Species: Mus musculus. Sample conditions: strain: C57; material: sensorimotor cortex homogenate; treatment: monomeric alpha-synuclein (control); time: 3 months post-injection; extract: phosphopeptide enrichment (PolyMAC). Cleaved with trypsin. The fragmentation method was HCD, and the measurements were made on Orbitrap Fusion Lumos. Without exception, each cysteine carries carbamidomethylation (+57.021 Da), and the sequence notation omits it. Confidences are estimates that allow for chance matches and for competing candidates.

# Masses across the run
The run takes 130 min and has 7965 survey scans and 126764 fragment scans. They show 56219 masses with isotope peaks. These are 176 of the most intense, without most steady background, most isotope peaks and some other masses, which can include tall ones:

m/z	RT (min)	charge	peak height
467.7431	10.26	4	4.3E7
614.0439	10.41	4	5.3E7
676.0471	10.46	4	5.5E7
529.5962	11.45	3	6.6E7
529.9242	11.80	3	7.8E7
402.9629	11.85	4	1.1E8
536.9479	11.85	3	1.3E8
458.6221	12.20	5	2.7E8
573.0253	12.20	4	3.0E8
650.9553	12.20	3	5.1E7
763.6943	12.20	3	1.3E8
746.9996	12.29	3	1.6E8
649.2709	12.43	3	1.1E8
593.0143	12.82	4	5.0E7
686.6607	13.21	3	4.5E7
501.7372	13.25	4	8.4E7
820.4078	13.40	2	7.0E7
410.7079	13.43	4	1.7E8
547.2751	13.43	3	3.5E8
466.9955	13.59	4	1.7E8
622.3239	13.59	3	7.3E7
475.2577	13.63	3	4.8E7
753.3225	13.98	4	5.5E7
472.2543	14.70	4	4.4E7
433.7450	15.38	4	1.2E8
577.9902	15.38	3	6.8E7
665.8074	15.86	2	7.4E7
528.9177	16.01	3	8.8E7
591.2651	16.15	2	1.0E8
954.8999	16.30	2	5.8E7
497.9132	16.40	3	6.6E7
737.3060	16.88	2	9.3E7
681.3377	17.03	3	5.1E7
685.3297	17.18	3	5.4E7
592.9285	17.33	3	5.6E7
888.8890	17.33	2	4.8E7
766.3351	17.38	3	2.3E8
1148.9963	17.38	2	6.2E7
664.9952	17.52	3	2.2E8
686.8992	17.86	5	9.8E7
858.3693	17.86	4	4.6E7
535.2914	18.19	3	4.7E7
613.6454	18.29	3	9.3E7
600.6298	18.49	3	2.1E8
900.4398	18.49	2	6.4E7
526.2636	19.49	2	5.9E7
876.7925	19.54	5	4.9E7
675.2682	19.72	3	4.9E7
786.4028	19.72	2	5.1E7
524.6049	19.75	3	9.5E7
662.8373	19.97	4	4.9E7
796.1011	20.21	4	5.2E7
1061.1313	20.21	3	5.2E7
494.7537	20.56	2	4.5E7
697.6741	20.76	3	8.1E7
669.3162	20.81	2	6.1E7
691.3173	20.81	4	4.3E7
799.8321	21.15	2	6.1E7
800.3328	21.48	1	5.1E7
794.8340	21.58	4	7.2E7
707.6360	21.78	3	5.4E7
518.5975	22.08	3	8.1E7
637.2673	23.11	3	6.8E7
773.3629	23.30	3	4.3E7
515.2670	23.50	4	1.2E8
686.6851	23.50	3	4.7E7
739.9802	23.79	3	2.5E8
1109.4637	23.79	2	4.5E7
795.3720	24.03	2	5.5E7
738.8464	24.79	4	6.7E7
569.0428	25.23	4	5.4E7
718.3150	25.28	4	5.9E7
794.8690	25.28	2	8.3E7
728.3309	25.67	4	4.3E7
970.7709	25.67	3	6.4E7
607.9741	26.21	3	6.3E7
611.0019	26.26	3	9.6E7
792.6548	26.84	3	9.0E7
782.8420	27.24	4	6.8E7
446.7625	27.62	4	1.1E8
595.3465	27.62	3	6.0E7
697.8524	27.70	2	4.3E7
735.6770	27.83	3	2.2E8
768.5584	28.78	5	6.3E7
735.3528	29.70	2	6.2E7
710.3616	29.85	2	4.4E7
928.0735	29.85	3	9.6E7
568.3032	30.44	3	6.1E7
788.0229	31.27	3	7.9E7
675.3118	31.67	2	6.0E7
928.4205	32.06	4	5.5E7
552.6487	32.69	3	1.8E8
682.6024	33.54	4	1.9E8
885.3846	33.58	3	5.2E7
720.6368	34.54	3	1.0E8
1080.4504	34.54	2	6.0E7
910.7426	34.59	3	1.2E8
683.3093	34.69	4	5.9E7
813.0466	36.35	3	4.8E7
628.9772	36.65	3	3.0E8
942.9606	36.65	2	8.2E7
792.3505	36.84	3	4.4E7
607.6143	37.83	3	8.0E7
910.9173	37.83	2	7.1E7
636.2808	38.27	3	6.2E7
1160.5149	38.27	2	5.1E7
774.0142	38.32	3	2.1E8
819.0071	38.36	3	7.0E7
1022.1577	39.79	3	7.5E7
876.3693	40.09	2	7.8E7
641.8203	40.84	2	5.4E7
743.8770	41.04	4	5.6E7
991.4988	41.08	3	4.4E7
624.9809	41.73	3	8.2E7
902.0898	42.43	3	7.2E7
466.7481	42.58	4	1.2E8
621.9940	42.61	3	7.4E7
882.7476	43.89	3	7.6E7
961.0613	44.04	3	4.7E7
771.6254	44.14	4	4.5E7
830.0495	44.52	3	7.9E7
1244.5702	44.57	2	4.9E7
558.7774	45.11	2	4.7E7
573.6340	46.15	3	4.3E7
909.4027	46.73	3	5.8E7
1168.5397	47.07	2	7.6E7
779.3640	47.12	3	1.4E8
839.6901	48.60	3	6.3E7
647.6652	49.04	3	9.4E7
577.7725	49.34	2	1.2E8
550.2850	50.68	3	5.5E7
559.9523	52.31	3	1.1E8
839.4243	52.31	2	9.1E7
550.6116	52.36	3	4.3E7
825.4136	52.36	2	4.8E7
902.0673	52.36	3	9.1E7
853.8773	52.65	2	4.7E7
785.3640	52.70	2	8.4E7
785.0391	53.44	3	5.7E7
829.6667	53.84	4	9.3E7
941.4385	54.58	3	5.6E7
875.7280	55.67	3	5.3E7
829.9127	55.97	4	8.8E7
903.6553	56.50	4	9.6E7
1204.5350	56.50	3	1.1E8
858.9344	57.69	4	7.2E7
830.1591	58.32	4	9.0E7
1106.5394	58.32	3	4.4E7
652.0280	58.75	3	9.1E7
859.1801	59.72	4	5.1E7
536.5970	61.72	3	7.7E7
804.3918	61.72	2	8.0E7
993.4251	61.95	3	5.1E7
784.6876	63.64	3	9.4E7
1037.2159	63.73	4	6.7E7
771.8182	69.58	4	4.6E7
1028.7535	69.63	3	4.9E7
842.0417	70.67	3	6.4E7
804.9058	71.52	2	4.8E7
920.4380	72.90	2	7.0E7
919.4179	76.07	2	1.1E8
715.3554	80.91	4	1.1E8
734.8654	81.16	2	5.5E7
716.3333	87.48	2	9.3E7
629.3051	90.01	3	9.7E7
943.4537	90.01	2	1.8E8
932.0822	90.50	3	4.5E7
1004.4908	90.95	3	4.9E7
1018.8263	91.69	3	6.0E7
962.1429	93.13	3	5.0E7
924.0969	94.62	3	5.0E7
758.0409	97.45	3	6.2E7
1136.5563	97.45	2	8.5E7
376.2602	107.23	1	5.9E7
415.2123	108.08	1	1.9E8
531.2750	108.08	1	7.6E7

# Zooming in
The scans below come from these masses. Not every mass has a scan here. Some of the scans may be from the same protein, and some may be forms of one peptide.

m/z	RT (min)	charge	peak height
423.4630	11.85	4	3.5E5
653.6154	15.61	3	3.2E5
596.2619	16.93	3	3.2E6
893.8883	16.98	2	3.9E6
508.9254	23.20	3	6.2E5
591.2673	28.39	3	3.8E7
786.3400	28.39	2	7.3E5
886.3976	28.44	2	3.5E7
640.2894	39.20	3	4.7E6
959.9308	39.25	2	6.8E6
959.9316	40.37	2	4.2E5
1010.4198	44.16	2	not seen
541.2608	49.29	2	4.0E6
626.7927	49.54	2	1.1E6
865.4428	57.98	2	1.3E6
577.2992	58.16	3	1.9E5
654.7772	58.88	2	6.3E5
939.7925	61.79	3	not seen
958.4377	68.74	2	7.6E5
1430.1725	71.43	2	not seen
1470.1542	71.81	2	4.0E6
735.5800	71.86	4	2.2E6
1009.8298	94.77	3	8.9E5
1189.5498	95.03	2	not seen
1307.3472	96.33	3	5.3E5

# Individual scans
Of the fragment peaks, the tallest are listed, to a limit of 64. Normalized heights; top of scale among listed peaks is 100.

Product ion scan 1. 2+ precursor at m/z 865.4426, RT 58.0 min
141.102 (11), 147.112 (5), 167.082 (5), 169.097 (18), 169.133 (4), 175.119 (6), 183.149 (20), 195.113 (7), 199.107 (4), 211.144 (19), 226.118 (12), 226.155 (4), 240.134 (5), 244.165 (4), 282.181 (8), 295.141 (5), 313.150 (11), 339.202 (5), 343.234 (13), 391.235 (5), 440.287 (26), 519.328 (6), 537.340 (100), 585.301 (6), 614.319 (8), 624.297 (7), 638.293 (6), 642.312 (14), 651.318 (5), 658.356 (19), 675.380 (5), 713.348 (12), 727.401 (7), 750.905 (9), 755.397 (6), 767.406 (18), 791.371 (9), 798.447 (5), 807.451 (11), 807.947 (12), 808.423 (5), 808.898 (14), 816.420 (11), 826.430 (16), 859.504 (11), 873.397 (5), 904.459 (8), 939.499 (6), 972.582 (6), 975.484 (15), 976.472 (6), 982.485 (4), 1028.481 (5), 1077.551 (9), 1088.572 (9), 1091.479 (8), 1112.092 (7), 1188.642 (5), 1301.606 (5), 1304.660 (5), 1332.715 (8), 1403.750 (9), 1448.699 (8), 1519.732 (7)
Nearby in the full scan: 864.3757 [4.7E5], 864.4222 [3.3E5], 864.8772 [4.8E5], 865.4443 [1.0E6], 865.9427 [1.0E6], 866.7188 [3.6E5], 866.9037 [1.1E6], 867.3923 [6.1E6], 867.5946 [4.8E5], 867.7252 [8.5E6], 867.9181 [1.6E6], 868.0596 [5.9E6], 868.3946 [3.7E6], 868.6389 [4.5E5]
Fragment assignments: 147.11 y1 +K, 343.23 y3 +PV, 440.29 y4 +P, 537.34 y5 +P, 791.37 y7 +SS[Phospho], 904.46 y8 +L, 975.48 y9 +A, 1088.57 y10 +L, 1304.66 y12 +SE, 1448.70 y14 +GS, 1519.73 y15 +A, 808.90 y16++ +P, 211.14 b2 +LP, 282.18 b3 +A, 339.20 b4 +G, 642.31 b7 +SSE, 755.40 b8 +L, 826.43 b9 +A, 624.30 b7-H2O, 808.42 b9-H2O, 183.15 a2, 727.40 a8, 141.10 internal PA-CO, 169.10 internal PA, 195.11 internal PP, 226.12 internal PAG, 313.15 internal PAGS, 391.24 internal PPPV
First choice: LPAGSSELALSS[Phospho]PPPVK, probability 85%; alternatively LPAGSSELALS[Phospho]SPPPVK, probability 15%
Positional isomers that this scan does not fully resolve.
Source protein: Regulator of G-protein signaling 12 (Rgs12, Q8CGE9)

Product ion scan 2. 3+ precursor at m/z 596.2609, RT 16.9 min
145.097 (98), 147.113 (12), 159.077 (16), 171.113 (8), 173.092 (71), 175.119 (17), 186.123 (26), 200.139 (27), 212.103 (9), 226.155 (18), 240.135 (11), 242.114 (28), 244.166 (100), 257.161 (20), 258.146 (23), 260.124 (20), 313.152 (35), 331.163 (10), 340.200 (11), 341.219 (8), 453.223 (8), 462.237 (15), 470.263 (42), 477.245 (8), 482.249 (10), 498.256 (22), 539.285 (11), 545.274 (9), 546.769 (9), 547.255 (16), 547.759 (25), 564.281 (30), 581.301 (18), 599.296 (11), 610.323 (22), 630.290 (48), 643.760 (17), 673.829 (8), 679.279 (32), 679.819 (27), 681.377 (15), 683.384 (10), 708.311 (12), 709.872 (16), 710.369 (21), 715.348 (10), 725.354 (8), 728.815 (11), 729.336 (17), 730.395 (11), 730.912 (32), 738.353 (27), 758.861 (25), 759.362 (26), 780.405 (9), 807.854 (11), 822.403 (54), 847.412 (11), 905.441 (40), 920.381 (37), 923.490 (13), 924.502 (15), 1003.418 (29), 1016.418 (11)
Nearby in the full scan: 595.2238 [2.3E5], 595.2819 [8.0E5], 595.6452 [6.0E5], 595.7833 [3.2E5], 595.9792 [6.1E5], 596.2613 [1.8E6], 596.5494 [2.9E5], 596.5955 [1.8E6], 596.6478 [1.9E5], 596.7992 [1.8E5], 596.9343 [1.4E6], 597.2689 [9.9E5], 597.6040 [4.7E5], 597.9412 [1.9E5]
Fragment assignments: 147.11 y1 +K, 244.17 y2 +P, 470.26 y4 +PE, 920.38 y8, 643.76 y11++ +GKT[Phospho], 679.28 y12++ +A, 728.82 y13++ +V, 807.85 y15++ +SA, 173.09 b2 +TA, 260.12 b3 +S, 331.16 b4 +A, 226.16 y2-H2O, 539.29 y5-H3PO4, 610.32 y6-H3PO4, 725.35 y7-H3PO4, 822.40 y8-H3PO4, 1003.42 y9-H3PO4, 630.29 y12-H3PO4++, 679.82 y13-H3PO4++, 715.35 y14-H3PO4++, 758.86 y15-H3PO4++, 242.11 b3-H2O, 313.15 b4-H2O, 145.10 a2, 159.08 internal AS, 171.11 internal AV, 186.12 internal GK, 240.14 internal SAV-H2O, 257.16 internal AGK, 258.15 internal SAV, 759.36 y15-H3PO4++ iso1
First choice: TASAVAGKT[Phospho]PDAS[Phospho]PEPK, probability 99%
Source protein: 26S proteasome non-ATPase regulatory subunit 1 (Psmd1, Q3TXS7)

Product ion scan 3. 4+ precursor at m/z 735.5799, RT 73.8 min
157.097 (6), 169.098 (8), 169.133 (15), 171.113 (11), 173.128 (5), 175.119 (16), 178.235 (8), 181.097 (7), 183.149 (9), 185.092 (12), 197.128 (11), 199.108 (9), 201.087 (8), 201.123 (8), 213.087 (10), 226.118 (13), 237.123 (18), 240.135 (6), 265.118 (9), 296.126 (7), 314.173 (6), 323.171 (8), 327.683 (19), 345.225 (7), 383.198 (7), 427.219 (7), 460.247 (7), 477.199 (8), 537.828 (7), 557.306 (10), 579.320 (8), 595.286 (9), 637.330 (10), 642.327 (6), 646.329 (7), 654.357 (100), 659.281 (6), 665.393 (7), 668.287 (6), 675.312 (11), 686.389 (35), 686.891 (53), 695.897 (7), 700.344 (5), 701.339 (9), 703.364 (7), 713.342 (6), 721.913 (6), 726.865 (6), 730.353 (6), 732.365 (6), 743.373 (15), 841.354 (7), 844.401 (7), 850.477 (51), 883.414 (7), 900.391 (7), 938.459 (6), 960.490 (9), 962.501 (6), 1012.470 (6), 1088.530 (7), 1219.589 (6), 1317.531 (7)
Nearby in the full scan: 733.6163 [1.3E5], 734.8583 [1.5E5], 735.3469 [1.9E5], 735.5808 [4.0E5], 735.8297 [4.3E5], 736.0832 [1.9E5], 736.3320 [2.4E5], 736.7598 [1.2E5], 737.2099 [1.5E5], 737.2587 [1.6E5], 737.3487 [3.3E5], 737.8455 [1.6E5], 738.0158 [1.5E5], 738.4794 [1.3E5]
Fragment assignments: 175.12 y1 +R, 345.23 y3 +AV, 460.25 y4 +D, 557.31 y5 +P, 654.36 y6 +P, 327.68 y6++, 850.48 y8 +PV, 265.12 b2 +TY, 637.33 y6-NH3, 477.20 b4-H3PO4, 1317.53 b12-H3PO4, 237.12 a2, 427.22 internal LDPT, 675.31 internal PTFSNQ
First choice: TYET[Phospho]PPPS[Phospho]PGLDPTFSNQPVPPDAVR, probability 75%; alternatively anything else, probability 25%
Source protein: MAGUK p55 subfamily member 2 (Mpp2, Q9WV34), if the peptide is right

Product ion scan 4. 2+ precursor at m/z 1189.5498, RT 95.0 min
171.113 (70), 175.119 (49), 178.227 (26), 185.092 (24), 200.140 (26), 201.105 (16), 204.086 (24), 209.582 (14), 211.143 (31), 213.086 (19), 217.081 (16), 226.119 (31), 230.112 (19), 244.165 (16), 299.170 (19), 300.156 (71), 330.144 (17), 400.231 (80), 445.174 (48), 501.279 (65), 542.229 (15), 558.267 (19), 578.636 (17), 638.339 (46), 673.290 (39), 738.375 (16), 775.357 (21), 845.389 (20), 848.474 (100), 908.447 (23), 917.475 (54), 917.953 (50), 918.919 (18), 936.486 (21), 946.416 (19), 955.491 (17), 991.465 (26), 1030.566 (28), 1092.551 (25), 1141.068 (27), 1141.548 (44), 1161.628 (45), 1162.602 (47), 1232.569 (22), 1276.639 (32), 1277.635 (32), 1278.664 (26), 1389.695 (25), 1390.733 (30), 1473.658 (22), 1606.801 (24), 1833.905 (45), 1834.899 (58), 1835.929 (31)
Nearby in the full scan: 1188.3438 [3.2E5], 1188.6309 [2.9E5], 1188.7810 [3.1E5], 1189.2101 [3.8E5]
Fragment assignments: 175.12 y1 +R, 400.23 y3 +PQ, 501.28 y4 +T, 638.34 y5 +H, 848.47 y7 +PI, 171.11 b2 +GL, 300.16 b3 +E, 1161.63 y10-H3PO4, 1276.64 y11-H3PO4, 1833.91 y16-H3PO4, 445.17 internal PMTD, 673.29 internal PMTDLD, 1277.64 y11-H3PO4 iso1, 1834.90 y16-H3PO4 iso1
First choice: GLEFPMTDLDMLS[Phospho]PIHTPQR, probability 99%
Source protein: Target of Myb1 membrane trafficking protein (Tom1, O88746)

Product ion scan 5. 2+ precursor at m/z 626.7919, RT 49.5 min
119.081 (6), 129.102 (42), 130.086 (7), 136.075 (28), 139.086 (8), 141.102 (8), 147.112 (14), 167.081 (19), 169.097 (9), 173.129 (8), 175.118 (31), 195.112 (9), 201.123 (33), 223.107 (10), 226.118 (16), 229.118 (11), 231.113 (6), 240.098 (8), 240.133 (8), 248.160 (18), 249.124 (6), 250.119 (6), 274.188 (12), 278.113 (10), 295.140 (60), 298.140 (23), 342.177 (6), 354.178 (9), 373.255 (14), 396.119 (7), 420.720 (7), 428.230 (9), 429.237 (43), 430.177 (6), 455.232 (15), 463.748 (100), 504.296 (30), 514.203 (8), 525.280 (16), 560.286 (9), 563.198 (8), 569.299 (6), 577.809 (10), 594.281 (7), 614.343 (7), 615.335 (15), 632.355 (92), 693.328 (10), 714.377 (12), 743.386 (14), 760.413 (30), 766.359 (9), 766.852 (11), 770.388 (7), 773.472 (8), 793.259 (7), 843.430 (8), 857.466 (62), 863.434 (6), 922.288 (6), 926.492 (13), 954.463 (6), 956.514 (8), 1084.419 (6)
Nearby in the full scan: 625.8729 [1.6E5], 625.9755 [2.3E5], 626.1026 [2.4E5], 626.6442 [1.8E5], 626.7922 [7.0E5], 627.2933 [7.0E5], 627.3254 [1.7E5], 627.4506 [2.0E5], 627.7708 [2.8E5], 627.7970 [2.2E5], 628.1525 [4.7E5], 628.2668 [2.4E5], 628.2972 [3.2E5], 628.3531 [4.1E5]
Fragment assignments: 175.12 y1 +R, 274.19 y2 +V, 373.26 y3 +V, 504.30 y4 +M, 632.36 y5 +Q, 760.41 y6 +Q, 857.47 y7 +P, 429.24 y7++, 229.12 b2 +DL, 396.12 b3 +S[Phospho], 615.34 y5-NH3, 743.39 y6-NH3, 420.72 y7-NH3++, 926.49 y8-H3PO4, 463.75 y8-H3PO4++, 298.14 b3-H3PO4, 201.12 a2, 577.81 precursor-H3PO4++, 226.12 internal PQ, 354.18 internal PQQ
First choice: DLS[Phospho]PQQMVVR, probability 99%
Source protein: Histidine--tRNA ligase, mitochondrial (Hars2, Q99KK9)

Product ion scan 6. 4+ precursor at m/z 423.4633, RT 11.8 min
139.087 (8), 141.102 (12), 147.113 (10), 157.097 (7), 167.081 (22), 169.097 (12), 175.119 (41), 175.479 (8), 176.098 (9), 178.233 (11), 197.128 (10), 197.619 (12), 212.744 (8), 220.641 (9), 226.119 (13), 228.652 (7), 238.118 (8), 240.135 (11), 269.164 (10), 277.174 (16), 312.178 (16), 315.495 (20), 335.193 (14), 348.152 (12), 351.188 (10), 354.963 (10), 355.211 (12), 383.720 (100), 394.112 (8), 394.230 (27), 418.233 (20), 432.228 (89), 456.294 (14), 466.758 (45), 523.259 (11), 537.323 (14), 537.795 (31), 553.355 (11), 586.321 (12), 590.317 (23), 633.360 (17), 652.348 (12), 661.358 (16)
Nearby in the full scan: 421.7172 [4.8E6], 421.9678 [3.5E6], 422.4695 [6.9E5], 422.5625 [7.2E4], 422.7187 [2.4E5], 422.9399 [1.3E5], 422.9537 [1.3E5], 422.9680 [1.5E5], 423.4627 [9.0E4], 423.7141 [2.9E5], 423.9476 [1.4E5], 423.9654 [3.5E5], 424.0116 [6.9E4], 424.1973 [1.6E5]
Fragment assignments: 175.12 y1 +R, 335.19 y6++, 383.72 y7++ +P, 351.19 b3 +RHG, 176.10 b3++, 590.32 b6 +APA, 661.36 b7 +A, 652.35 y6-NH3, 418.23 y8-H3PO4++, 466.76 y9-H3PO4++, 537.80 y11-H3PO4++, 586.32 y12-H3PO4++, 633.36 a7, 141.10 internal AP-CO, 169.10 internal AP, 226.12 internal GAP, 240.14 internal APA
First choice: RHGAPAAPS[Phospho]PPPRGSR, probability 99%
Source protein: TBC1 domain family member 10B (Tbc1d10b, Q8BHL3)

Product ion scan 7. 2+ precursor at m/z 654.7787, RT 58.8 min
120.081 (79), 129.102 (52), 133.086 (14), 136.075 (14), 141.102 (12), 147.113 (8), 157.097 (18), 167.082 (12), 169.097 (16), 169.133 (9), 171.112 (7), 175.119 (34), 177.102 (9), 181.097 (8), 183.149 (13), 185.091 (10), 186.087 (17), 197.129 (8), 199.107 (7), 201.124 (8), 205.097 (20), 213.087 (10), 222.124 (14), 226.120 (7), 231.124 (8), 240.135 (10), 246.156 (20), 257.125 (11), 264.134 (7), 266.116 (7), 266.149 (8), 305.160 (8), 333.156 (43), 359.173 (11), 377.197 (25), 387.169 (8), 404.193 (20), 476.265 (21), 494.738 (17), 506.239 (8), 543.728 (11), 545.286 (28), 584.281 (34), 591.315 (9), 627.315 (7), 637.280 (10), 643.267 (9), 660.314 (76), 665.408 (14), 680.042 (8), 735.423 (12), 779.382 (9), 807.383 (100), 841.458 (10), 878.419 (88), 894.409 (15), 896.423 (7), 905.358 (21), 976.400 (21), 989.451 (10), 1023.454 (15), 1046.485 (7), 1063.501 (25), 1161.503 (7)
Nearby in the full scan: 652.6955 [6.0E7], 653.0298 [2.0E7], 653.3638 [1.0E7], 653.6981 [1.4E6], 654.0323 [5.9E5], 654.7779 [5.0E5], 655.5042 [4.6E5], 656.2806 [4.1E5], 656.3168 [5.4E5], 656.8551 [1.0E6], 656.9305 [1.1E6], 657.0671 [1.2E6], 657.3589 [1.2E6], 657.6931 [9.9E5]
Fragment assignments: 175.12 y1 +R, 246.16 y2 +A, 377.20 y3 +M, 476.27 y4 +V, 643.27 y5 +S[Phospho], 905.36 y7 +FD, 976.40 y8 +A, 205.10 b2 +FG, 333.16 b3 +Q, 404.19 b4 +A, 545.29 y5-H3PO4, 660.31 y6-H3PO4, 807.38 y7-H3PO4, 878.42 y8-H3PO4, 543.73 y9-H2O++, 1063.50 y10-H3PO4, 387.17 b4-NH3, 177.10 a2, 305.16 a3, 186.09 internal GQ, 257.13 internal GQA, 120.08 imm. F
First choice: FGQAFDS[Phospho]VMAR, probability 99%
Source protein: Tyrosine-protein kinase receptor TYRO3 (Tyro3, P55144)

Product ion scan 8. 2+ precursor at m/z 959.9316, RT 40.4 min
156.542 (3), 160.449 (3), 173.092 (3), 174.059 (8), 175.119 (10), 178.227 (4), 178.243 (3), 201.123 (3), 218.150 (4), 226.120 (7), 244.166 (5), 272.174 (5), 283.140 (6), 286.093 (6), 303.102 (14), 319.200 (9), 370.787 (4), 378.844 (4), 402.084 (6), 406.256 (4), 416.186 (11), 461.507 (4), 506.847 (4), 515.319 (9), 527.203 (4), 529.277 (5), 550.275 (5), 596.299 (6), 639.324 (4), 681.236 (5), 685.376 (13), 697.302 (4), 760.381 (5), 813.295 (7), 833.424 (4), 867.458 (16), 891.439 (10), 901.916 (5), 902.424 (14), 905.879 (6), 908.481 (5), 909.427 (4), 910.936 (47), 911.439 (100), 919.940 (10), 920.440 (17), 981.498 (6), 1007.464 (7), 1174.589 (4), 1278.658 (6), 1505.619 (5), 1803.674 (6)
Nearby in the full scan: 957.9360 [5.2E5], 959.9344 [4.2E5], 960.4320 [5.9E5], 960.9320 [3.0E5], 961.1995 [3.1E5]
Fragment assignments: 175.12 y1 +R, 685.38 y6, 174.06 b1 +[Acetyl]-M, 303.10 b2 +E, 416.19 b3 +I, 639.32 y13-H3PO4++, 910.94 precursor-H3PO4++, 283.14 internal GPQ, 911.44 precursor-H3PO4++ iso1
First choice: [Acetyl]-MEIQSGPQPGS[Phospho]PGRAER, probability 90%
Source protein: Tubulin--tyrosine ligase-like protein 12 (Ttll12, Q3UDE2)

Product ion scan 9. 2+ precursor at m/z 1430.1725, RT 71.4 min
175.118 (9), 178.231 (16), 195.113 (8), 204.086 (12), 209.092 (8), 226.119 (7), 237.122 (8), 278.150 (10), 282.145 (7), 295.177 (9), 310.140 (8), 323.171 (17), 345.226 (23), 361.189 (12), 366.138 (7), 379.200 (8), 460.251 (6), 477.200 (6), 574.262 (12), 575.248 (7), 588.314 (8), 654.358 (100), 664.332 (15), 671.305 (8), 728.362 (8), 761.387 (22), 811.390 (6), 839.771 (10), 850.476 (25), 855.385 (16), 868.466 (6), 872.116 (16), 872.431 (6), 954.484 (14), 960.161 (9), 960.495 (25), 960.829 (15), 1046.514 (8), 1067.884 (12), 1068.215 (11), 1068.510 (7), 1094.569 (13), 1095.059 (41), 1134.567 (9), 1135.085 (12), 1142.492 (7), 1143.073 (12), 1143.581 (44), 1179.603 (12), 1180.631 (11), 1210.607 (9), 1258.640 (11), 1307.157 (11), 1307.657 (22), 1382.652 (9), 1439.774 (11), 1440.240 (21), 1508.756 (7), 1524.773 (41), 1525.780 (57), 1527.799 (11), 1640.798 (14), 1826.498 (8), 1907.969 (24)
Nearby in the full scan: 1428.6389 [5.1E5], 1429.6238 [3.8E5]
Fragment assignments: 175.12 y1 +R, 345.23 y3 +AV, 460.25 y4 +D, 654.36 y6 +PP, 850.48 y8 +PV, 1179.60 y11 +SNQ, 1524.77 y14 +PTF, 1094.57 y21++, 1143.07 y22++ +P, 811.39 y15-H2O++, 1134.57 y22-NH3++, 477.20 b4-H3PO4, 671.31 b6-H3PO4, 855.39 b8-H3PO4, 282.15 internal PPS, 310.14 internal PPD, 1525.78 y14 iso1
First choice: T[Phospho]YETPPPSPGLDPTFSNQPVPPDAVR, probability 50%; alternatively TYET[Phospho]PPPSPGLDPTFSNQPVPPDAVR, probability 35%; alternatively anything else, probability 15%
Positional isomers that this scan does not fully resolve.
Source protein: MAGUK p55 subfamily member 2 (Mpp2, Q9WV34)

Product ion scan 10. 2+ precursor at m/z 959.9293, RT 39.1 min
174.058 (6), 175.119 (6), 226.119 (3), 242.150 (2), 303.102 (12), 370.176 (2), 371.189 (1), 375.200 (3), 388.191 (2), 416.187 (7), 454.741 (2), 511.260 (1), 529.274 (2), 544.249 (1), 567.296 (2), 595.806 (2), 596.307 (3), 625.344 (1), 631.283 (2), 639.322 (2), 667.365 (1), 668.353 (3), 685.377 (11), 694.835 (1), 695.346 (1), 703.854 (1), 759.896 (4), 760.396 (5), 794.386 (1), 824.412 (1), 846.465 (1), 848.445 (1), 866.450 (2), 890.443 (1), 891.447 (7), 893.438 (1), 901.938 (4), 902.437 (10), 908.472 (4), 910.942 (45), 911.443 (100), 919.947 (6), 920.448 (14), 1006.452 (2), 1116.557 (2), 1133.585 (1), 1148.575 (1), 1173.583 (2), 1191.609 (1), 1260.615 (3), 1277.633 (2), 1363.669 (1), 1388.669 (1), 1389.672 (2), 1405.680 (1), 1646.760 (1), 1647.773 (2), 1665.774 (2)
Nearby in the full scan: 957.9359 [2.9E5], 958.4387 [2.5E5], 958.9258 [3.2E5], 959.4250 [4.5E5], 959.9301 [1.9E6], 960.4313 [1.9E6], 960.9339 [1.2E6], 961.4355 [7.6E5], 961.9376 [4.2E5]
The same precursor as scan 8. Shared peaks include that scan's b1, b2, b3, y1 and y6.
Fragment assignments: 175.12 y1 +R, 375.20 y3 +AE, 685.38 y6 +PGR, 1006.45 y9 +PGS[Phospho], 174.06 b1 +[Acetyl]-M, 303.10 b2 +E, 416.19 b3 +I, 544.25 b4 +Q, 631.28 b5 +S, 667.37 y6-H2O, 668.35 y6-NH3, 908.47 y9-H3PO4, 454.74 y9-H3PO4++, 1133.59 y11-H3PO4, 567.30 y11-H3PO4++, 595.81 y12-H3PO4++, 1277.63 y13-H3PO4, 639.32 y13-H3PO4++, 759.90 y15-H3PO4++, 824.41 y16-H3PO4++, 1646.76 b16-H3PO4, 388.19 a3, 910.94 precursor-H3PO4++, 226.12 internal PQ, 242.15 internal IQ, 370.18 internal QSGP, 596.31 y12-H3PO4++ iso1, 760.40 y15-H3PO4++ iso1, 1647.77 b16-H3PO4 iso1
First choice: [Acetyl]-MEIQSGPQPGS[Phospho]PGRAER, probability 99%
Source protein: Tubulin--tyrosine ligase-like protein 12 (Ttll12, Q3UDE2)

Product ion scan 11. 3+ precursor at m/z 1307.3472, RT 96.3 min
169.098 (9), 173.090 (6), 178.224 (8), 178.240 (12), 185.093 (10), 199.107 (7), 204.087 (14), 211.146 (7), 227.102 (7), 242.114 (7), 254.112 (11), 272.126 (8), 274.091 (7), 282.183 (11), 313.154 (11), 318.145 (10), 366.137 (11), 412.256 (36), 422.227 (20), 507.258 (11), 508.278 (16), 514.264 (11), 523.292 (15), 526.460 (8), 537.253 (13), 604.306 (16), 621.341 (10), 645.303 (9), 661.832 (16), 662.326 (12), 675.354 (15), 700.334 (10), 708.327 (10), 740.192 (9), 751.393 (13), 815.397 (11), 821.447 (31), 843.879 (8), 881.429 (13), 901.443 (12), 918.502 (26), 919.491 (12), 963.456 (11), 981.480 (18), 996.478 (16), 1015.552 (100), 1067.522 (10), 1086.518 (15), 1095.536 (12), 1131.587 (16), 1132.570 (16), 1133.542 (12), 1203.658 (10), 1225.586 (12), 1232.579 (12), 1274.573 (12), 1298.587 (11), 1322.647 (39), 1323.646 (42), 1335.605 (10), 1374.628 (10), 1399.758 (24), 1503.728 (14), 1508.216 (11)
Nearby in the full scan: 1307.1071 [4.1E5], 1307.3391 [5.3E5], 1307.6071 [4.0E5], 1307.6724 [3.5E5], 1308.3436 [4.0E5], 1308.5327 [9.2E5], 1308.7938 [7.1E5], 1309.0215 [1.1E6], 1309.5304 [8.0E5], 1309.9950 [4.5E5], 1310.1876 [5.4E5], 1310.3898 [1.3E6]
Fragment assignments: 412.26 y4, 821.45 y8, 918.50 y9 +P, 1015.55 y10 +P, 508.28 y10++, 1399.76 y14, 173.09 b2 +TA, 242.11 b3-H2O, 523.29 b6-H2O, 604.31 internal PPPPSQ
First choice: TASLPAIPNPFPELTGAAPGS[Phospho]PPSVAPSSLPPPPSQPPAK, probability 25%; alternatively TAS[Phospho]LPAIPNPFPELTGAAPGSPPSVAPSSLPPPPSQPPAK, probability 15%; alternatively T[Phospho]ASLPAIPNPFPELTGAAPGSPPSVAPSSLPPPPSQPPAK, probability 5%; alternatively TASLPAIPNPFPELTGAAPGSPPS[Phospho]VAPSSLPPPPSQPPAK, probability 5%; alternatively anything else, probability 50%
Positional isomers that this scan does not fully resolve.
Source protein: Growth factor receptor-bound protein 10 (Grb10, Q60760), if the peptide is right

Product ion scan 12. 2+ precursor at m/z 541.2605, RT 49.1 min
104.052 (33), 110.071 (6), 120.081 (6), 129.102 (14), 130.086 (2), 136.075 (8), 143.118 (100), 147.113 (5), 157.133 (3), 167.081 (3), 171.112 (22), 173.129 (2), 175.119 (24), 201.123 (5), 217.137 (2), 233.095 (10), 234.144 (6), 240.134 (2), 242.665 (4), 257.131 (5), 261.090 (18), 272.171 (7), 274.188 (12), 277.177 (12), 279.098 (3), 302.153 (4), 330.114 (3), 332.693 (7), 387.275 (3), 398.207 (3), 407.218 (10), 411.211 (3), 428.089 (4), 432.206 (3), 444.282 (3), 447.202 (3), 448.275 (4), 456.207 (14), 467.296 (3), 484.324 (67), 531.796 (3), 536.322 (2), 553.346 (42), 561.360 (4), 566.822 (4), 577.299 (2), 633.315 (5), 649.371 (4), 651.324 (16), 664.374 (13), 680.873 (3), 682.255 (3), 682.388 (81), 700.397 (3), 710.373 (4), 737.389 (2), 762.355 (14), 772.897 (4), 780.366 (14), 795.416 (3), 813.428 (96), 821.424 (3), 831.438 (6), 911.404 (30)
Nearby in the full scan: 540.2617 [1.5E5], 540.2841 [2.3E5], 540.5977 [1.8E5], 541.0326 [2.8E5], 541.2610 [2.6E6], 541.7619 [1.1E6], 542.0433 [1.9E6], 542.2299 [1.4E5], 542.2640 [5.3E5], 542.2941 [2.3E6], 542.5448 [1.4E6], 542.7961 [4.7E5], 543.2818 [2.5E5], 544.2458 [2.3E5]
Fragment assignments: 175.12 y1 +R, 274.19 y2 +V, 387.28 y3 +I, 484.32 y4 +P, 242.67 y4++, 651.32 y5 +S[Phospho], 780.37 y6 +E, 911.40 y7 +M, 456.21 y7++, 171.11 b2 +GI, 302.15 b3 +M, 467.30 y4-NH3, 553.35 y5-H3PO4, 633.32 y5-H2O, 277.18 y5-H3PO4++, 682.39 y6-H3PO4, 762.36 y6-H2O, 813.43 y7-H3PO4, 407.22 y7-H3PO4++, 447.20 y7-H2O++, 143.12 a2, 233.10 internal ME-CO, 261.09 internal ME, 428.09 internal MES[Phospho], 104.05 imm. M
First choice: GIMES[Phospho]PIVR, probability 99%
Source protein: MAGUK p55 subfamily member 2 (Mpp2, Q9WV34)

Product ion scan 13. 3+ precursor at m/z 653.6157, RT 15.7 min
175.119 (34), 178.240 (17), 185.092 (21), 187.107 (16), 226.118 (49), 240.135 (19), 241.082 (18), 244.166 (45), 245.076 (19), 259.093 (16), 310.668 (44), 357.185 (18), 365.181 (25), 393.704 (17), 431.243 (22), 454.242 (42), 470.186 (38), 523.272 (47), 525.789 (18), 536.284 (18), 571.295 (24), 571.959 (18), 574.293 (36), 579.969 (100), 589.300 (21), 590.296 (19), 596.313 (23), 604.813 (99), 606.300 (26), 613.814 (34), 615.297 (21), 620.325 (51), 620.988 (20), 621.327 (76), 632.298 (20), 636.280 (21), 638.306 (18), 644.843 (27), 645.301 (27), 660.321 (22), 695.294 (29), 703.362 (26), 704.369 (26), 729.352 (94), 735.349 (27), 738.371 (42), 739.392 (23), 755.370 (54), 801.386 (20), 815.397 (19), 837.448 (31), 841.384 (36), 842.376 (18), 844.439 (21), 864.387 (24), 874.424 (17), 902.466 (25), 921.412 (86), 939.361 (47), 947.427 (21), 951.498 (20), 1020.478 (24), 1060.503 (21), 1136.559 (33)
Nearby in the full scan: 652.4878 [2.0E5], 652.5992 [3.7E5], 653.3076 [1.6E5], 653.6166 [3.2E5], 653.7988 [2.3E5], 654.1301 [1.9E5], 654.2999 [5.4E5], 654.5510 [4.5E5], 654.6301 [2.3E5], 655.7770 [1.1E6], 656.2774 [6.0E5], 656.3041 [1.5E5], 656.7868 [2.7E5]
Fragment assignments: 606.30 y5, 735.35 y6 +E, 864.39 y7 +E, 921.41 y8 +G, 1020.48 y9 +V, 695.29 b6, 939.36 b8 +ED, 470.19 b8++, 841.38 b8-H3PO4
First choice: S[Phospho]GRSLNEDVGEEDSEKK, probability 55%; alternatively SGRS[Phospho]LNEDVGEEDSEKK, probability 35%
Positional isomers that this scan does not fully resolve.
Source protein: Regulator of G-protein signaling 12 (Rgs12, Q8CGE9)

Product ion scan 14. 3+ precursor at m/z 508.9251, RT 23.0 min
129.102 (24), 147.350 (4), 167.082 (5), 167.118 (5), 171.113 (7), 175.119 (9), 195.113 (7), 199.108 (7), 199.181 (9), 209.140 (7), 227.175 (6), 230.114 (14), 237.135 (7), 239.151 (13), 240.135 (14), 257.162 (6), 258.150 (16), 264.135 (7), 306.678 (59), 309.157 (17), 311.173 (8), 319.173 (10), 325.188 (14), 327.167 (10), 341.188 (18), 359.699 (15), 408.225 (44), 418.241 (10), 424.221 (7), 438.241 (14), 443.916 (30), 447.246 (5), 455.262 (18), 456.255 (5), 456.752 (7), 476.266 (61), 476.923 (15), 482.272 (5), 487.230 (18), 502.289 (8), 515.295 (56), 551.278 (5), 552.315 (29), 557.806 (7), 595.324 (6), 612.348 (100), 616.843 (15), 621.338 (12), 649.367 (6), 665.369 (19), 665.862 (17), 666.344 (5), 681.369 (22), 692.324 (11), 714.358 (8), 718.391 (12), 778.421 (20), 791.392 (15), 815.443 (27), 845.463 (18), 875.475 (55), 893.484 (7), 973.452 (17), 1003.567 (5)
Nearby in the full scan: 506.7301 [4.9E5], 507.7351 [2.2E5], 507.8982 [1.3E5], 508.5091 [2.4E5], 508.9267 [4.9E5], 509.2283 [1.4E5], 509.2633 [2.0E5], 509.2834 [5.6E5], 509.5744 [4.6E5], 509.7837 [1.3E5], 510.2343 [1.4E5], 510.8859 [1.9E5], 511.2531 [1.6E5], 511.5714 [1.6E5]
Fragment assignments: 175.12 y1 +R, 319.17 y3 +SG, 418.24 y4 +V, 515.30 y5 +P, 258.15 y5++, 612.35 y6 +P, 306.68 y6++, 973.45 y9 +PPS[Phospho], 487.23 y9++, 551.28 y10++ +K, 714.36 y13++ +PTQ, 195.11 b2 +PP, 424.22 b4 +TQ, 552.32 b5 +K, 649.37 b6 +P, 325.19 b6++, 595.32 y6-NH3, 681.37 y7-H3PO4, 341.19 y7-H3PO4++, 778.42 y8-H3PO4, 875.48 y9-H3PO4, 438.24 y9-H3PO4++, 1003.57 y10-H3PO4, 502.29 y10-H3PO4++, 616.84 y12-H3PO4++, 665.37 y13-H3PO4++, 815.44 b8-H3PO4, 408.23 b8-H3PO4++, 456.75 b9-H3PO4++, 167.12 a2, 476.27 precursor-H3PO4+++, 171.11 internal PT-CO, 199.11 internal PT, 230.11 internal TQ, 257.16 internal QK, 309.16 internal PTQ-H2O, 327.17 internal PTQ, 455.26 internal PTQK
First choice: PPTQKPPS[Phospho]PPVSGR, probability 99%
Source protein: Abl interactor 1 (Abi1, Q8CBW3)

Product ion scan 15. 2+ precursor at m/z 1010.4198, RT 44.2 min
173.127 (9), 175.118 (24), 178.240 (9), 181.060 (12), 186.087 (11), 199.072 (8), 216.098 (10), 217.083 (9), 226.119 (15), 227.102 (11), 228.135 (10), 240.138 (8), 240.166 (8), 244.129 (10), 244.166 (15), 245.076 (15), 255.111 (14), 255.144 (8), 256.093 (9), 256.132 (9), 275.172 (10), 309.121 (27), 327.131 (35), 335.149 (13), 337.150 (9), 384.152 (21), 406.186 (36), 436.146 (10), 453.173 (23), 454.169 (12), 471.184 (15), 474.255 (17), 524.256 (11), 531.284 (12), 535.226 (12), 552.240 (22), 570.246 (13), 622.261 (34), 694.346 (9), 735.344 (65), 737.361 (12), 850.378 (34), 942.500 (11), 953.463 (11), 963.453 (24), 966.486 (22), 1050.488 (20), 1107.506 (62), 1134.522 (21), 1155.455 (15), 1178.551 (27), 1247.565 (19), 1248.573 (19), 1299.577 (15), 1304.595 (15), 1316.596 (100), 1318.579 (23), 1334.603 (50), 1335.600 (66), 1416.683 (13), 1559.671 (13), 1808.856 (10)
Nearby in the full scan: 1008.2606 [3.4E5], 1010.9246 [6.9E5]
Fragment assignments: 175.12 y1 +R, 335.15 y2 +C, 406.19 y3 +A, 535.23 y4 +E, 622.26 y5 +S, 735.34 y6 +L, 850.38 y7 +D, 963.45 y8 +L, 1050.49 y9 +S, 1107.51 y10 +G, 1178.55 y11 +A, 217.08 b2 +ES, 1247.57 y12-H3PO4, 1334.60 y13-H3PO4, 199.07 b2-H2O, 327.13 b3-H2O, 384.15 b4-H2O, 471.18 b5-H2O, 570.25 b6-H2O, 186.09 internal QG, 216.10 internal SQ, 226.12 internal GSV-H2O, 244.13 internal GSV, 1248.57 y12-H3PO4 iso1, 1335.60 y13-H3PO4 iso1
First choice: ESQGSVSS[Phospho]AGSLDLSEACR, probability 95%; alternatively ESQGSVS[Phospho]SAGSLDLSEACR, probability 5%
Positional isomers that this scan does not fully resolve.
Source protein: Regulator of G-protein signaling 12 (Rgs12, Q8CGE9)

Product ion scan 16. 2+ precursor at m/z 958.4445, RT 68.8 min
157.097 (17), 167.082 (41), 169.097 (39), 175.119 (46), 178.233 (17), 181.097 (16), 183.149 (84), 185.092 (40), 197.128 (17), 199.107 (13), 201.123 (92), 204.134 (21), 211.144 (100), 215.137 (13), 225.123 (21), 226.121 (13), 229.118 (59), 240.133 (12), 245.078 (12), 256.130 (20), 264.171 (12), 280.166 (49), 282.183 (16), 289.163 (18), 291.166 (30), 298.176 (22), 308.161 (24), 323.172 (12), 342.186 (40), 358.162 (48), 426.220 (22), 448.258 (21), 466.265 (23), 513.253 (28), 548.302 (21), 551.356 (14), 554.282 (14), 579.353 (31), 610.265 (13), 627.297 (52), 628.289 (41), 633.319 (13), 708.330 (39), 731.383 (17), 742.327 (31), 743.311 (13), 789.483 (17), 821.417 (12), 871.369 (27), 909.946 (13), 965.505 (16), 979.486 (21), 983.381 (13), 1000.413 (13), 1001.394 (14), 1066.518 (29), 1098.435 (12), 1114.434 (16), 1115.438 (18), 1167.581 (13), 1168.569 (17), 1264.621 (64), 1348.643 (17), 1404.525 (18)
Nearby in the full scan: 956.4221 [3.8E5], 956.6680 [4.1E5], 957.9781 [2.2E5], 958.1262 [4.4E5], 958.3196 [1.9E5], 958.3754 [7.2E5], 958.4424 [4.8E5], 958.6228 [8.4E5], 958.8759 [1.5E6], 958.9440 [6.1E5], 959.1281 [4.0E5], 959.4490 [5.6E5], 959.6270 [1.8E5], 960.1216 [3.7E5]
Fragment assignments: 204.13 y2 +GK, 291.17 y3 +S, 548.30 y6 +GSL, 708.33 y7 +C, 821.42 y8 +L, 979.49 y10 +GT, 1066.52 y11 +S, 1264.62 y13 +PT, 229.12 b2 +DL, 358.16 b3 +E, 554.28 b5-H3PO4, 201.12 a2
First choice: DLELT[Phospho]PTSGTLCGSLSGK, probability 99%
Source protein: MAGUK p55 subfamily member 2 (Mpp2, Q9WV34)

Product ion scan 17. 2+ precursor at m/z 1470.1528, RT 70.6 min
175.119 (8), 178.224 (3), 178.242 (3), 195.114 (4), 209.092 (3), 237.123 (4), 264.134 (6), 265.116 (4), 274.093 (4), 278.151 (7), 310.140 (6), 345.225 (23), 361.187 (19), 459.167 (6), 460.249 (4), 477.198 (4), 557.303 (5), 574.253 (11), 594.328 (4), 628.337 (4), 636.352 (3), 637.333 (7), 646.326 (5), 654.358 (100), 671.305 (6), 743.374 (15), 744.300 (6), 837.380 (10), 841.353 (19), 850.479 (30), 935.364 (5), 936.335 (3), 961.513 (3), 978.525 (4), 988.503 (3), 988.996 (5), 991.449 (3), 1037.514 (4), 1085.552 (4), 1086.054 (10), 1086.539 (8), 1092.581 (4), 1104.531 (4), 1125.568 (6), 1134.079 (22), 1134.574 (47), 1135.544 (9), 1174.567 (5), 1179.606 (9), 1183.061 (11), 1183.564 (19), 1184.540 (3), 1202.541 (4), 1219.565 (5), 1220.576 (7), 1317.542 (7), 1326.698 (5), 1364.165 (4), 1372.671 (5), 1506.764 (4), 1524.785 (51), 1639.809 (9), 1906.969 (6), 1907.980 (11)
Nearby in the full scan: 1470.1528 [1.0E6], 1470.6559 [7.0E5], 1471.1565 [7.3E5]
Fragment assignments: 175.12 y1 +R, 345.23 y3 +AV, 460.25 y4 +D, 557.30 y5 +P, 654.36 y6 +P, 850.48 y8 +PV, 978.53 y9 +Q, 1092.58 y10 +N, 1179.61 y11 +S, 1326.70 y12 +F, 1524.79 y14 +PT, 1639.81 y15 +D, 1906.97 y18 +PGL, 1183.06 y22++, 265.12 b2 +TY, 636.35 y6-H2O, 637.33 y6-NH3, 961.51 y9-NH3, 1506.76 y14-H2O, 988.50 y19-H3PO4++, 1085.55 y21-H3PO4++, 1134.08 y22-H3PO4++, 1174.57 y22-NH3++, 477.20 b4-H3PO4, 574.25 b5-H3PO4, 671.31 b6-H3PO4, 935.36 b8-H3PO4, 1317.54 b12-H3PO4, 237.12 a2, 195.11 internal PP, 310.14 internal PPD, 459.17 internal PPPS[Phospho], 989.00 y19-H3PO4++ iso1, 1086.05 y21-H3PO4++ iso1, 1134.57 y22-H3PO4++ iso1, 1183.56 y22++ iso1, 1907.98 y18 iso1
First choice: TYET[Phospho]PPPS[Phospho]PGLDPTFSNQPVPPDAVR, probability 85%; alternatively T[Phospho]YETPPPS[Phospho]PGLDPTFSNQPVPPDAVR, probability 10%
Positional isomers that this scan does not fully resolve.
Source protein: MAGUK p55 subfamily member 2 (Mpp2, Q9WV34)

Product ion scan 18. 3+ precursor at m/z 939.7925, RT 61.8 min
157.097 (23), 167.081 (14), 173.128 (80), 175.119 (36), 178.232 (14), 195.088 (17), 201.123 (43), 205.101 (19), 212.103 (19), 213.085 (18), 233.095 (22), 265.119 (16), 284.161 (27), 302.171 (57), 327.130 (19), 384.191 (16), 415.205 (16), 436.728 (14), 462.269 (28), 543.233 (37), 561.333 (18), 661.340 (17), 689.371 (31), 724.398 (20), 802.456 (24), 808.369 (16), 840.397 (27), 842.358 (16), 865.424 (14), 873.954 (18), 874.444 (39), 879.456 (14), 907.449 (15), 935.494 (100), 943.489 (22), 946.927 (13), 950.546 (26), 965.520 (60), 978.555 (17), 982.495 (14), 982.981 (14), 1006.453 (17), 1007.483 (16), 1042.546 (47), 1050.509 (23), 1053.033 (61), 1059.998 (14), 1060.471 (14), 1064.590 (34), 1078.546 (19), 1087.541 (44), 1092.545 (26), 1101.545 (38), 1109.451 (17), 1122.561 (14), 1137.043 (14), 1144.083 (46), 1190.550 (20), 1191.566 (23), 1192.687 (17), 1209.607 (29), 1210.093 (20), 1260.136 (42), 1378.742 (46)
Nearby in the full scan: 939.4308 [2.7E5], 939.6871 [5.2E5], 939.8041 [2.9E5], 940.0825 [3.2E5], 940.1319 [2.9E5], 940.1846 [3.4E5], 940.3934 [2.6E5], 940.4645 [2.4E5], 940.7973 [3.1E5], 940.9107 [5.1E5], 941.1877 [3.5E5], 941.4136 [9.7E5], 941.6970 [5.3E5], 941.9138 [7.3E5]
Fragment assignments: 175.12 y1 +R, 689.37 y5, 802.46 y6 +L, 965.52 y7 +Y, 1064.59 y8 +V, 1192.69 y9 +K, 1378.74 y11 +GE, 1053.03 y17++, 201.12 b2 +TV, 302.17 b3 +T, 873.95 y14-NH3++, 1087.54 y18-H3PO4++, 1144.08 y19-H3PO4++, 1209.61 y20-H3PO4++, 1260.14 y21-H3PO4++, 284.16 b3-H2O, 415.21 b4-H2O, 173.13 a2, 205.10 internal TM-CO, 233.10 internal TM, 265.12 internal YT
First choice: TVTMIS[Phospho]PEDEQKGEKVYLYTHLR, probability 99%
Source protein: Uncharacterized protein KIAA0513 (Kiaa0513, Q8R0A7)
Probably mixed in: HGGYQPSDEHKTDLNPDNLQGGDDLDPNYVLSSR, charge 4, m/z 939.18; its peaks: 195.09 b2, 462.27 y4, 543.23 b5, 561.33 y5, 724.40 y6, 935.49 y8

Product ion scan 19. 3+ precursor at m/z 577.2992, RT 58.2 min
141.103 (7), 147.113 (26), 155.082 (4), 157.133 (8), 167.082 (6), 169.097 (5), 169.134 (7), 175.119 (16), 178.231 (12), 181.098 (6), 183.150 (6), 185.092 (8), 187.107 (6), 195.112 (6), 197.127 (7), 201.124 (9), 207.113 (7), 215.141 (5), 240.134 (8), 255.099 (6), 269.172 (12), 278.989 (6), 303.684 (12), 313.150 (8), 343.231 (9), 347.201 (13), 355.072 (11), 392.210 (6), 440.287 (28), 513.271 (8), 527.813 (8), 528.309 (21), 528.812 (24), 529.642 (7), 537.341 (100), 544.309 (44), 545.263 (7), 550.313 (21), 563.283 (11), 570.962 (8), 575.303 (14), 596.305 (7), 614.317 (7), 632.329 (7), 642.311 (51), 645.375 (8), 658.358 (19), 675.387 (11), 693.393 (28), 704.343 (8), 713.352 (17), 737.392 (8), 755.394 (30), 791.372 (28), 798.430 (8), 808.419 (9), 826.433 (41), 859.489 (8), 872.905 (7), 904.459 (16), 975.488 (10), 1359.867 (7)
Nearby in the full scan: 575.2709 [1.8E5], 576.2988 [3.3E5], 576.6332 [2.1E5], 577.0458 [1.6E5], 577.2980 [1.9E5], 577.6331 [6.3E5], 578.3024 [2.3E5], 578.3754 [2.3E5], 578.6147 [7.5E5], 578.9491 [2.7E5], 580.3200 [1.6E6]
Same neutral mass as scan 1, in a different charge state and at about the same time. Shared peaks include scan 1's b9, y1, y3, y4, y5, y7, y8 and y9.
Fragment assignments: 147.11 y1 +K, 343.23 y3 +PV, 440.29 y4 +P, 537.34 y5 +P, 269.17 y5++, 704.34 y6 +S[Phospho], 791.37 y7 +S, 904.46 y8 +L, 975.49 y9 +A, 513.27 b6, 642.31 b7 +E, 755.39 b8 +L, 826.43 b9 +A, 303.68 y6-H3PO4++, 693.39 y7-H3PO4, 347.20 y7-H3PO4++, 737.39 b8-H2O, 808.42 b9-H2O, 183.15 a2, 614.32 a7, 141.10 internal PA-CO, 169.10 internal PA, 169.13 internal PV-CO, 195.11 internal PP, 197.13 internal PV, 201.12 internal LS, 313.15 internal PAGS
First choice: LPAGSSELALSS[Phospho]PPPVK, probability 98%
Source protein: Regulator of G-protein signaling 12 (Rgs12, Q8CGE9)

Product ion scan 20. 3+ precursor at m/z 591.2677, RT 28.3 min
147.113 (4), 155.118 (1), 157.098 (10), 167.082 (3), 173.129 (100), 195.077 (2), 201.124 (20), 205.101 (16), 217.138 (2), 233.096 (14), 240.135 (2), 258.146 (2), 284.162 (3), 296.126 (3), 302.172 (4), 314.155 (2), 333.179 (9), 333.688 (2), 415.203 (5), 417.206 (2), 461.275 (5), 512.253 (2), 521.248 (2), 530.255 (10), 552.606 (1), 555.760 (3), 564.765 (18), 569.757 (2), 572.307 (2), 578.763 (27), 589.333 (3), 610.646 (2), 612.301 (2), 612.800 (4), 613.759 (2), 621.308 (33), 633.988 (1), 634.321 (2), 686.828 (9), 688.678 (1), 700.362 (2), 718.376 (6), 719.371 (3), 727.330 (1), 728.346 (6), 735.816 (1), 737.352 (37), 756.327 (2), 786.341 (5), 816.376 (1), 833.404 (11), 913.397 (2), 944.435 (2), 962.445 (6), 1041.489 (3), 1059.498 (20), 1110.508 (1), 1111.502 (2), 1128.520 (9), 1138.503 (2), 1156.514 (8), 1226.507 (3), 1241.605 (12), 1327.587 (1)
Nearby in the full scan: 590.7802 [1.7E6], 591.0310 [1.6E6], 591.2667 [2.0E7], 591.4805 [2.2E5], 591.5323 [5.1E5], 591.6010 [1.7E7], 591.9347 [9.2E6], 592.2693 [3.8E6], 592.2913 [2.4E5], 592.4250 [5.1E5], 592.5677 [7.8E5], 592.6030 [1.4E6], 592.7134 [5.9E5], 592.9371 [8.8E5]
Compared with scan 18, the neutral mass is about 1045.57 Da lighter. The peaks in common include scan 18's b2 and b3. Shifted by that mass, divided by the ion's charge: scan 18's y9 to 147.11 (y1 here), y17++ to 530.26 (y9++ here).
Fragment assignments: 147.11 y1 +K, 333.18 y3 +GE, 461.28 y4 +K, 589.33 y5 +Q, 718.38 y6 +E, 833.40 y7 +D, 417.21 y7++, 962.45 y8 +E, 1059.50 y9 +P, 530.26 y9++, 1226.51 y10 +S[Phospho], 613.76 y10++, 735.82 y12++ +MI, 786.34 y13++ +T, 201.12 b2 +TV, 302.17 b3 +T, 258.15 y2-H2O, 572.31 y5-NH3, 700.36 y6-H2O, 816.38 y7-NH3, 944.44 y8-H2O, 1041.49 y9-H2O, 521.25 y9-H2O++, 1128.52 y10-H3PO4, 564.77 y10-H3PO4++, 1241.61 y11-H3PO4, 621.31 y11-H3PO4++, 686.83 y12-H3PO4++, 737.35 y13-H3PO4++, 284.16 b3-H2O, 415.20 b4-H2O, 173.13 a2, 205.10 internal TM-CO, 233.10 internal TM, 727.33 internal PEDEQK
First choice: TVTMIS[Phospho]PEDEQKGEK, probability 99%
Source protein: Uncharacterized protein KIAA0513 (Kiaa0513, Q8R0A7)

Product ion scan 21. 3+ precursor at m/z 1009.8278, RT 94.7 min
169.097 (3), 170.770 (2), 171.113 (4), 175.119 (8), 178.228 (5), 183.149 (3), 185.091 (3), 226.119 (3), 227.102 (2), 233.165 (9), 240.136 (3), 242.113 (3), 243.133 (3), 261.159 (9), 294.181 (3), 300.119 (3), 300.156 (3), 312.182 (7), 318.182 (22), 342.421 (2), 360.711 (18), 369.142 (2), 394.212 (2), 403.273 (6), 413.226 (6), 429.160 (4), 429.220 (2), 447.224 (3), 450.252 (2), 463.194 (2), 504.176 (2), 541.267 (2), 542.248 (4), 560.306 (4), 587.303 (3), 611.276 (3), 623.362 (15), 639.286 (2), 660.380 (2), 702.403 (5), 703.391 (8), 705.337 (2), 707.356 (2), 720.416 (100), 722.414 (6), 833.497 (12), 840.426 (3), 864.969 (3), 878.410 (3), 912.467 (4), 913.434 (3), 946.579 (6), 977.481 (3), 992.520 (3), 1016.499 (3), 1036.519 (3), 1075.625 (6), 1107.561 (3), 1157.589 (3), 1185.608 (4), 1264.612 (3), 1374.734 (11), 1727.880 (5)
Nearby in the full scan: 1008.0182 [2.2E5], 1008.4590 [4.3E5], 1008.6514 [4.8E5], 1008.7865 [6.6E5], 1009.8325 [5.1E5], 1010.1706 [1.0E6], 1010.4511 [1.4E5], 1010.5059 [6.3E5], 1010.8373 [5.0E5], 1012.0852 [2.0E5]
Fragment assignments: 175.12 y1 +R, 312.18 y2 +H, 413.23 y3 +T, 623.36 y5 +PL, 720.42 y6 +P, 360.71 y6++, 833.50 y7 +L, 946.58 y8 +L, 1075.63 y9 +E, 1374.73 y12 +PSD, 913.43 y17++, 261.16 b2 +LF, 318.18 b3 +G, 560.31 b5 +LE, 1016.50 b11, 702.40 y6-H2O, 703.39 y6-NH3, 1185.61 y25-H3PO4++, 840.43 b9-H2O, 233.17 a2, 171.11 internal GL, 185.09 internal PS, 242.11 internal PGS, 243.13 internal LE, 300.12 internal PSD, 300.16 internal GLE, 429.16 internal PSDE, 447.22 internal FGLE, 542.25 internal PSDEL
First choice: LFGLEGPGSASSVGGGLS[Phospho]PSDELLPPLTHR, probability 85%; alternatively anything else, probability 15%
Source protein: Transmembrane protein 151B (Tmem151b, Q68FE7)

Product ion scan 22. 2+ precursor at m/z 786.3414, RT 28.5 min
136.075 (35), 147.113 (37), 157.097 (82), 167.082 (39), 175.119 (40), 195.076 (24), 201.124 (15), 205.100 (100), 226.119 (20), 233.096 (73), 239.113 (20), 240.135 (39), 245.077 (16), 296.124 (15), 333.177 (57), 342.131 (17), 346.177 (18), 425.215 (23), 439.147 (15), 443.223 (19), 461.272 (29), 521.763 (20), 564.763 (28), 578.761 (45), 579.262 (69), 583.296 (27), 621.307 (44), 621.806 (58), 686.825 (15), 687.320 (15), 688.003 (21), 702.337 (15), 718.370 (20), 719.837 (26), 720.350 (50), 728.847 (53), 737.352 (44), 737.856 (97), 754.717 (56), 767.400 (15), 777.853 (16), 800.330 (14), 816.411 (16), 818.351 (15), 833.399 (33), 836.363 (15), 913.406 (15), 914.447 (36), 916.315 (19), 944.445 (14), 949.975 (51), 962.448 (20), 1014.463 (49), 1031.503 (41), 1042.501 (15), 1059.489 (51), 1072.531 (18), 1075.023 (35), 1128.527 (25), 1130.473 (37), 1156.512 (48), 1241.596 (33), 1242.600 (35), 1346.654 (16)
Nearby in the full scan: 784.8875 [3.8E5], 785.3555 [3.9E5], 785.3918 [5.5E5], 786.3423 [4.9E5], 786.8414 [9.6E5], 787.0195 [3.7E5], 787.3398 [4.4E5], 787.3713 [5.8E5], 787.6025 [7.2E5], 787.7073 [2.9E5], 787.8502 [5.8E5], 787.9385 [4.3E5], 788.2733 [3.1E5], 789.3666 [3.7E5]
Compared with scan 20, this peptide measures about 200.11 Da lighter. The two peak together, so the shorter may have broken off the longer in the ion source. Shared peaks include scan 20's y1, y3, y4, y6, y7, y8 and y9.
Fragment assignments: 147.11 y1 +K, 333.18 y3 +GE, 461.27 y4 +K, 718.37 y6 +EQ, 833.40 y7 +D, 962.45 y8 +E, 1059.49 y9 +P, 233.10 b2 +TM, 346.18 b3 +I, 944.45 y8-H2O, 1128.53 y10-H3PO4, 564.76 y10-H3PO4++, 1241.60 y11-H3PO4, 621.31 y11-H3PO4++, 686.83 y12-H3PO4++, 205.10 a2, 737.35 precursor-H3PO4++, 342.13 internal PED, 443.22 internal EQKG, 621.81 y11-H3PO4++ iso1, 687.32 y12-H3PO4++ iso1, 1242.60 y11-H3PO4 iso1
First choice: TMIS[Phospho]PEDEQKGEK, probability 99%
Source protein: Uncharacterized protein KIAA0513 (Kiaa0513, Q8R0A7)

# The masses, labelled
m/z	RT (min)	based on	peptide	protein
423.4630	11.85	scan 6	RHGAPAAPS[Phospho]PPPRGSR	Tbc1d10b
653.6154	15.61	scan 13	S[Phospho]GRSLNEDVGEEDSEKK (site uncertain)	Rgs12
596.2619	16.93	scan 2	TASAVAGKT[Phospho]PDAS[Phospho]PEPK	Psmd1
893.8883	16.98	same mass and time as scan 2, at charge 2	TASAVAGKT[Phospho]PDAS[Phospho]PEPK	Psmd1
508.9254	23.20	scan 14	PPTQKPPS[Phospho]PPVSGR	Abi1
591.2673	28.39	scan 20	TVTMIS[Phospho]PEDEQKGEK	Kiaa0513
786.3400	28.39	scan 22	TMIS[Phospho]PEDEQKGEK	Kiaa0513
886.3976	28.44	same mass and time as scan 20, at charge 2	TVTMIS[Phospho]PEDEQKGEK	Kiaa0513
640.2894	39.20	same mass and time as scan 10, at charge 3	[Acetyl]-MEIQSGPQPGS[Phospho]PGRAER	Ttll12
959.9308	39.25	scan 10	[Acetyl]-MEIQSGPQPGS[Phospho]PGRAER	Ttll12
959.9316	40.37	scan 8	[Acetyl]-MEIQSGPQPGS[Phospho]PGRAER	Ttll12
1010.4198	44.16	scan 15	ESQGSVSS[Phospho]AGSLDLSEACR (site uncertain)	Rgs12
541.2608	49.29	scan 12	GIMES[Phospho]PIVR	Mpp2
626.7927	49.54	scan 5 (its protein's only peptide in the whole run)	DLS[Phospho]PQQMVVR	Hars2 (rests on one peptide)
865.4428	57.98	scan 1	LPAGSSELALSS[Phospho]PPPVK (site uncertain)	Rgs12
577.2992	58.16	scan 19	LPAGSSELALSS[Phospho]PPPVK	Rgs12
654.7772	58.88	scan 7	FGQAFDS[Phospho]VMAR	Tyro3
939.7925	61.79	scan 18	TVTMIS[Phospho]PEDEQKGEKVYLYTHLR	Kiaa0513
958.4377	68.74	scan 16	DLELT[Phospho]PTSGTLCGSLSGK	Mpp2
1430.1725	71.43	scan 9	T[Phospho]YETPPPSPGLDPTFSNQPVPPDAVR (site uncertain)	Mpp2
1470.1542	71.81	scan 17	TYET[Phospho]PPPS[Phospho]PGLDPTFSNQPVPPDAVR (site uncertain)	Mpp2
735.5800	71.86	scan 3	TYET[Phospho]PPPS[Phospho]PGLDPTFSNQPVPPDAVR (uncertain)	Mpp2, if the peptide is right
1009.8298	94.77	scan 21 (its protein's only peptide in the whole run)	LFGLEGPGSASSVGGGLS[Phospho]PSDELLPPLTHR	Tmem151b (rests on one peptide)
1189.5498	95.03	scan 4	GLEFPMTDLDMLS[Phospho]PIHTPQR	Tom1
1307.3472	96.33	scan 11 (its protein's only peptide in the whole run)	TASLPAIPNPFPELTGAAPGS[Phospho]PPSVAPSSLPPPPSQPPAK (only a guess)	Grb10, if the peptide is right (rests on one peptide)

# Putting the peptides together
- Scans 1, 13, 15 and 19: 3 peptides of Regulator of G-protein signaling 12 (Rgs12, Q8CGE9). These scans cover residues 876-892, 933-951 and 1222-1238 of its 1381 residues.
- Scans 9, 12, 16 and 17: 3 peptides of MAGUK p55 subfamily member 2 (Mpp2, Q9WV34). These scans cover residues 38-46, 114-139 and 299-316 of its 552 residues. Scan 3 may belong here too.
- Scans 18, 20 and 22: 3 peptides of Uncharacterized protein KIAA0513 (Kiaa0513, Q8R0A7). These scans cover residues 270-292 of its 407 residues.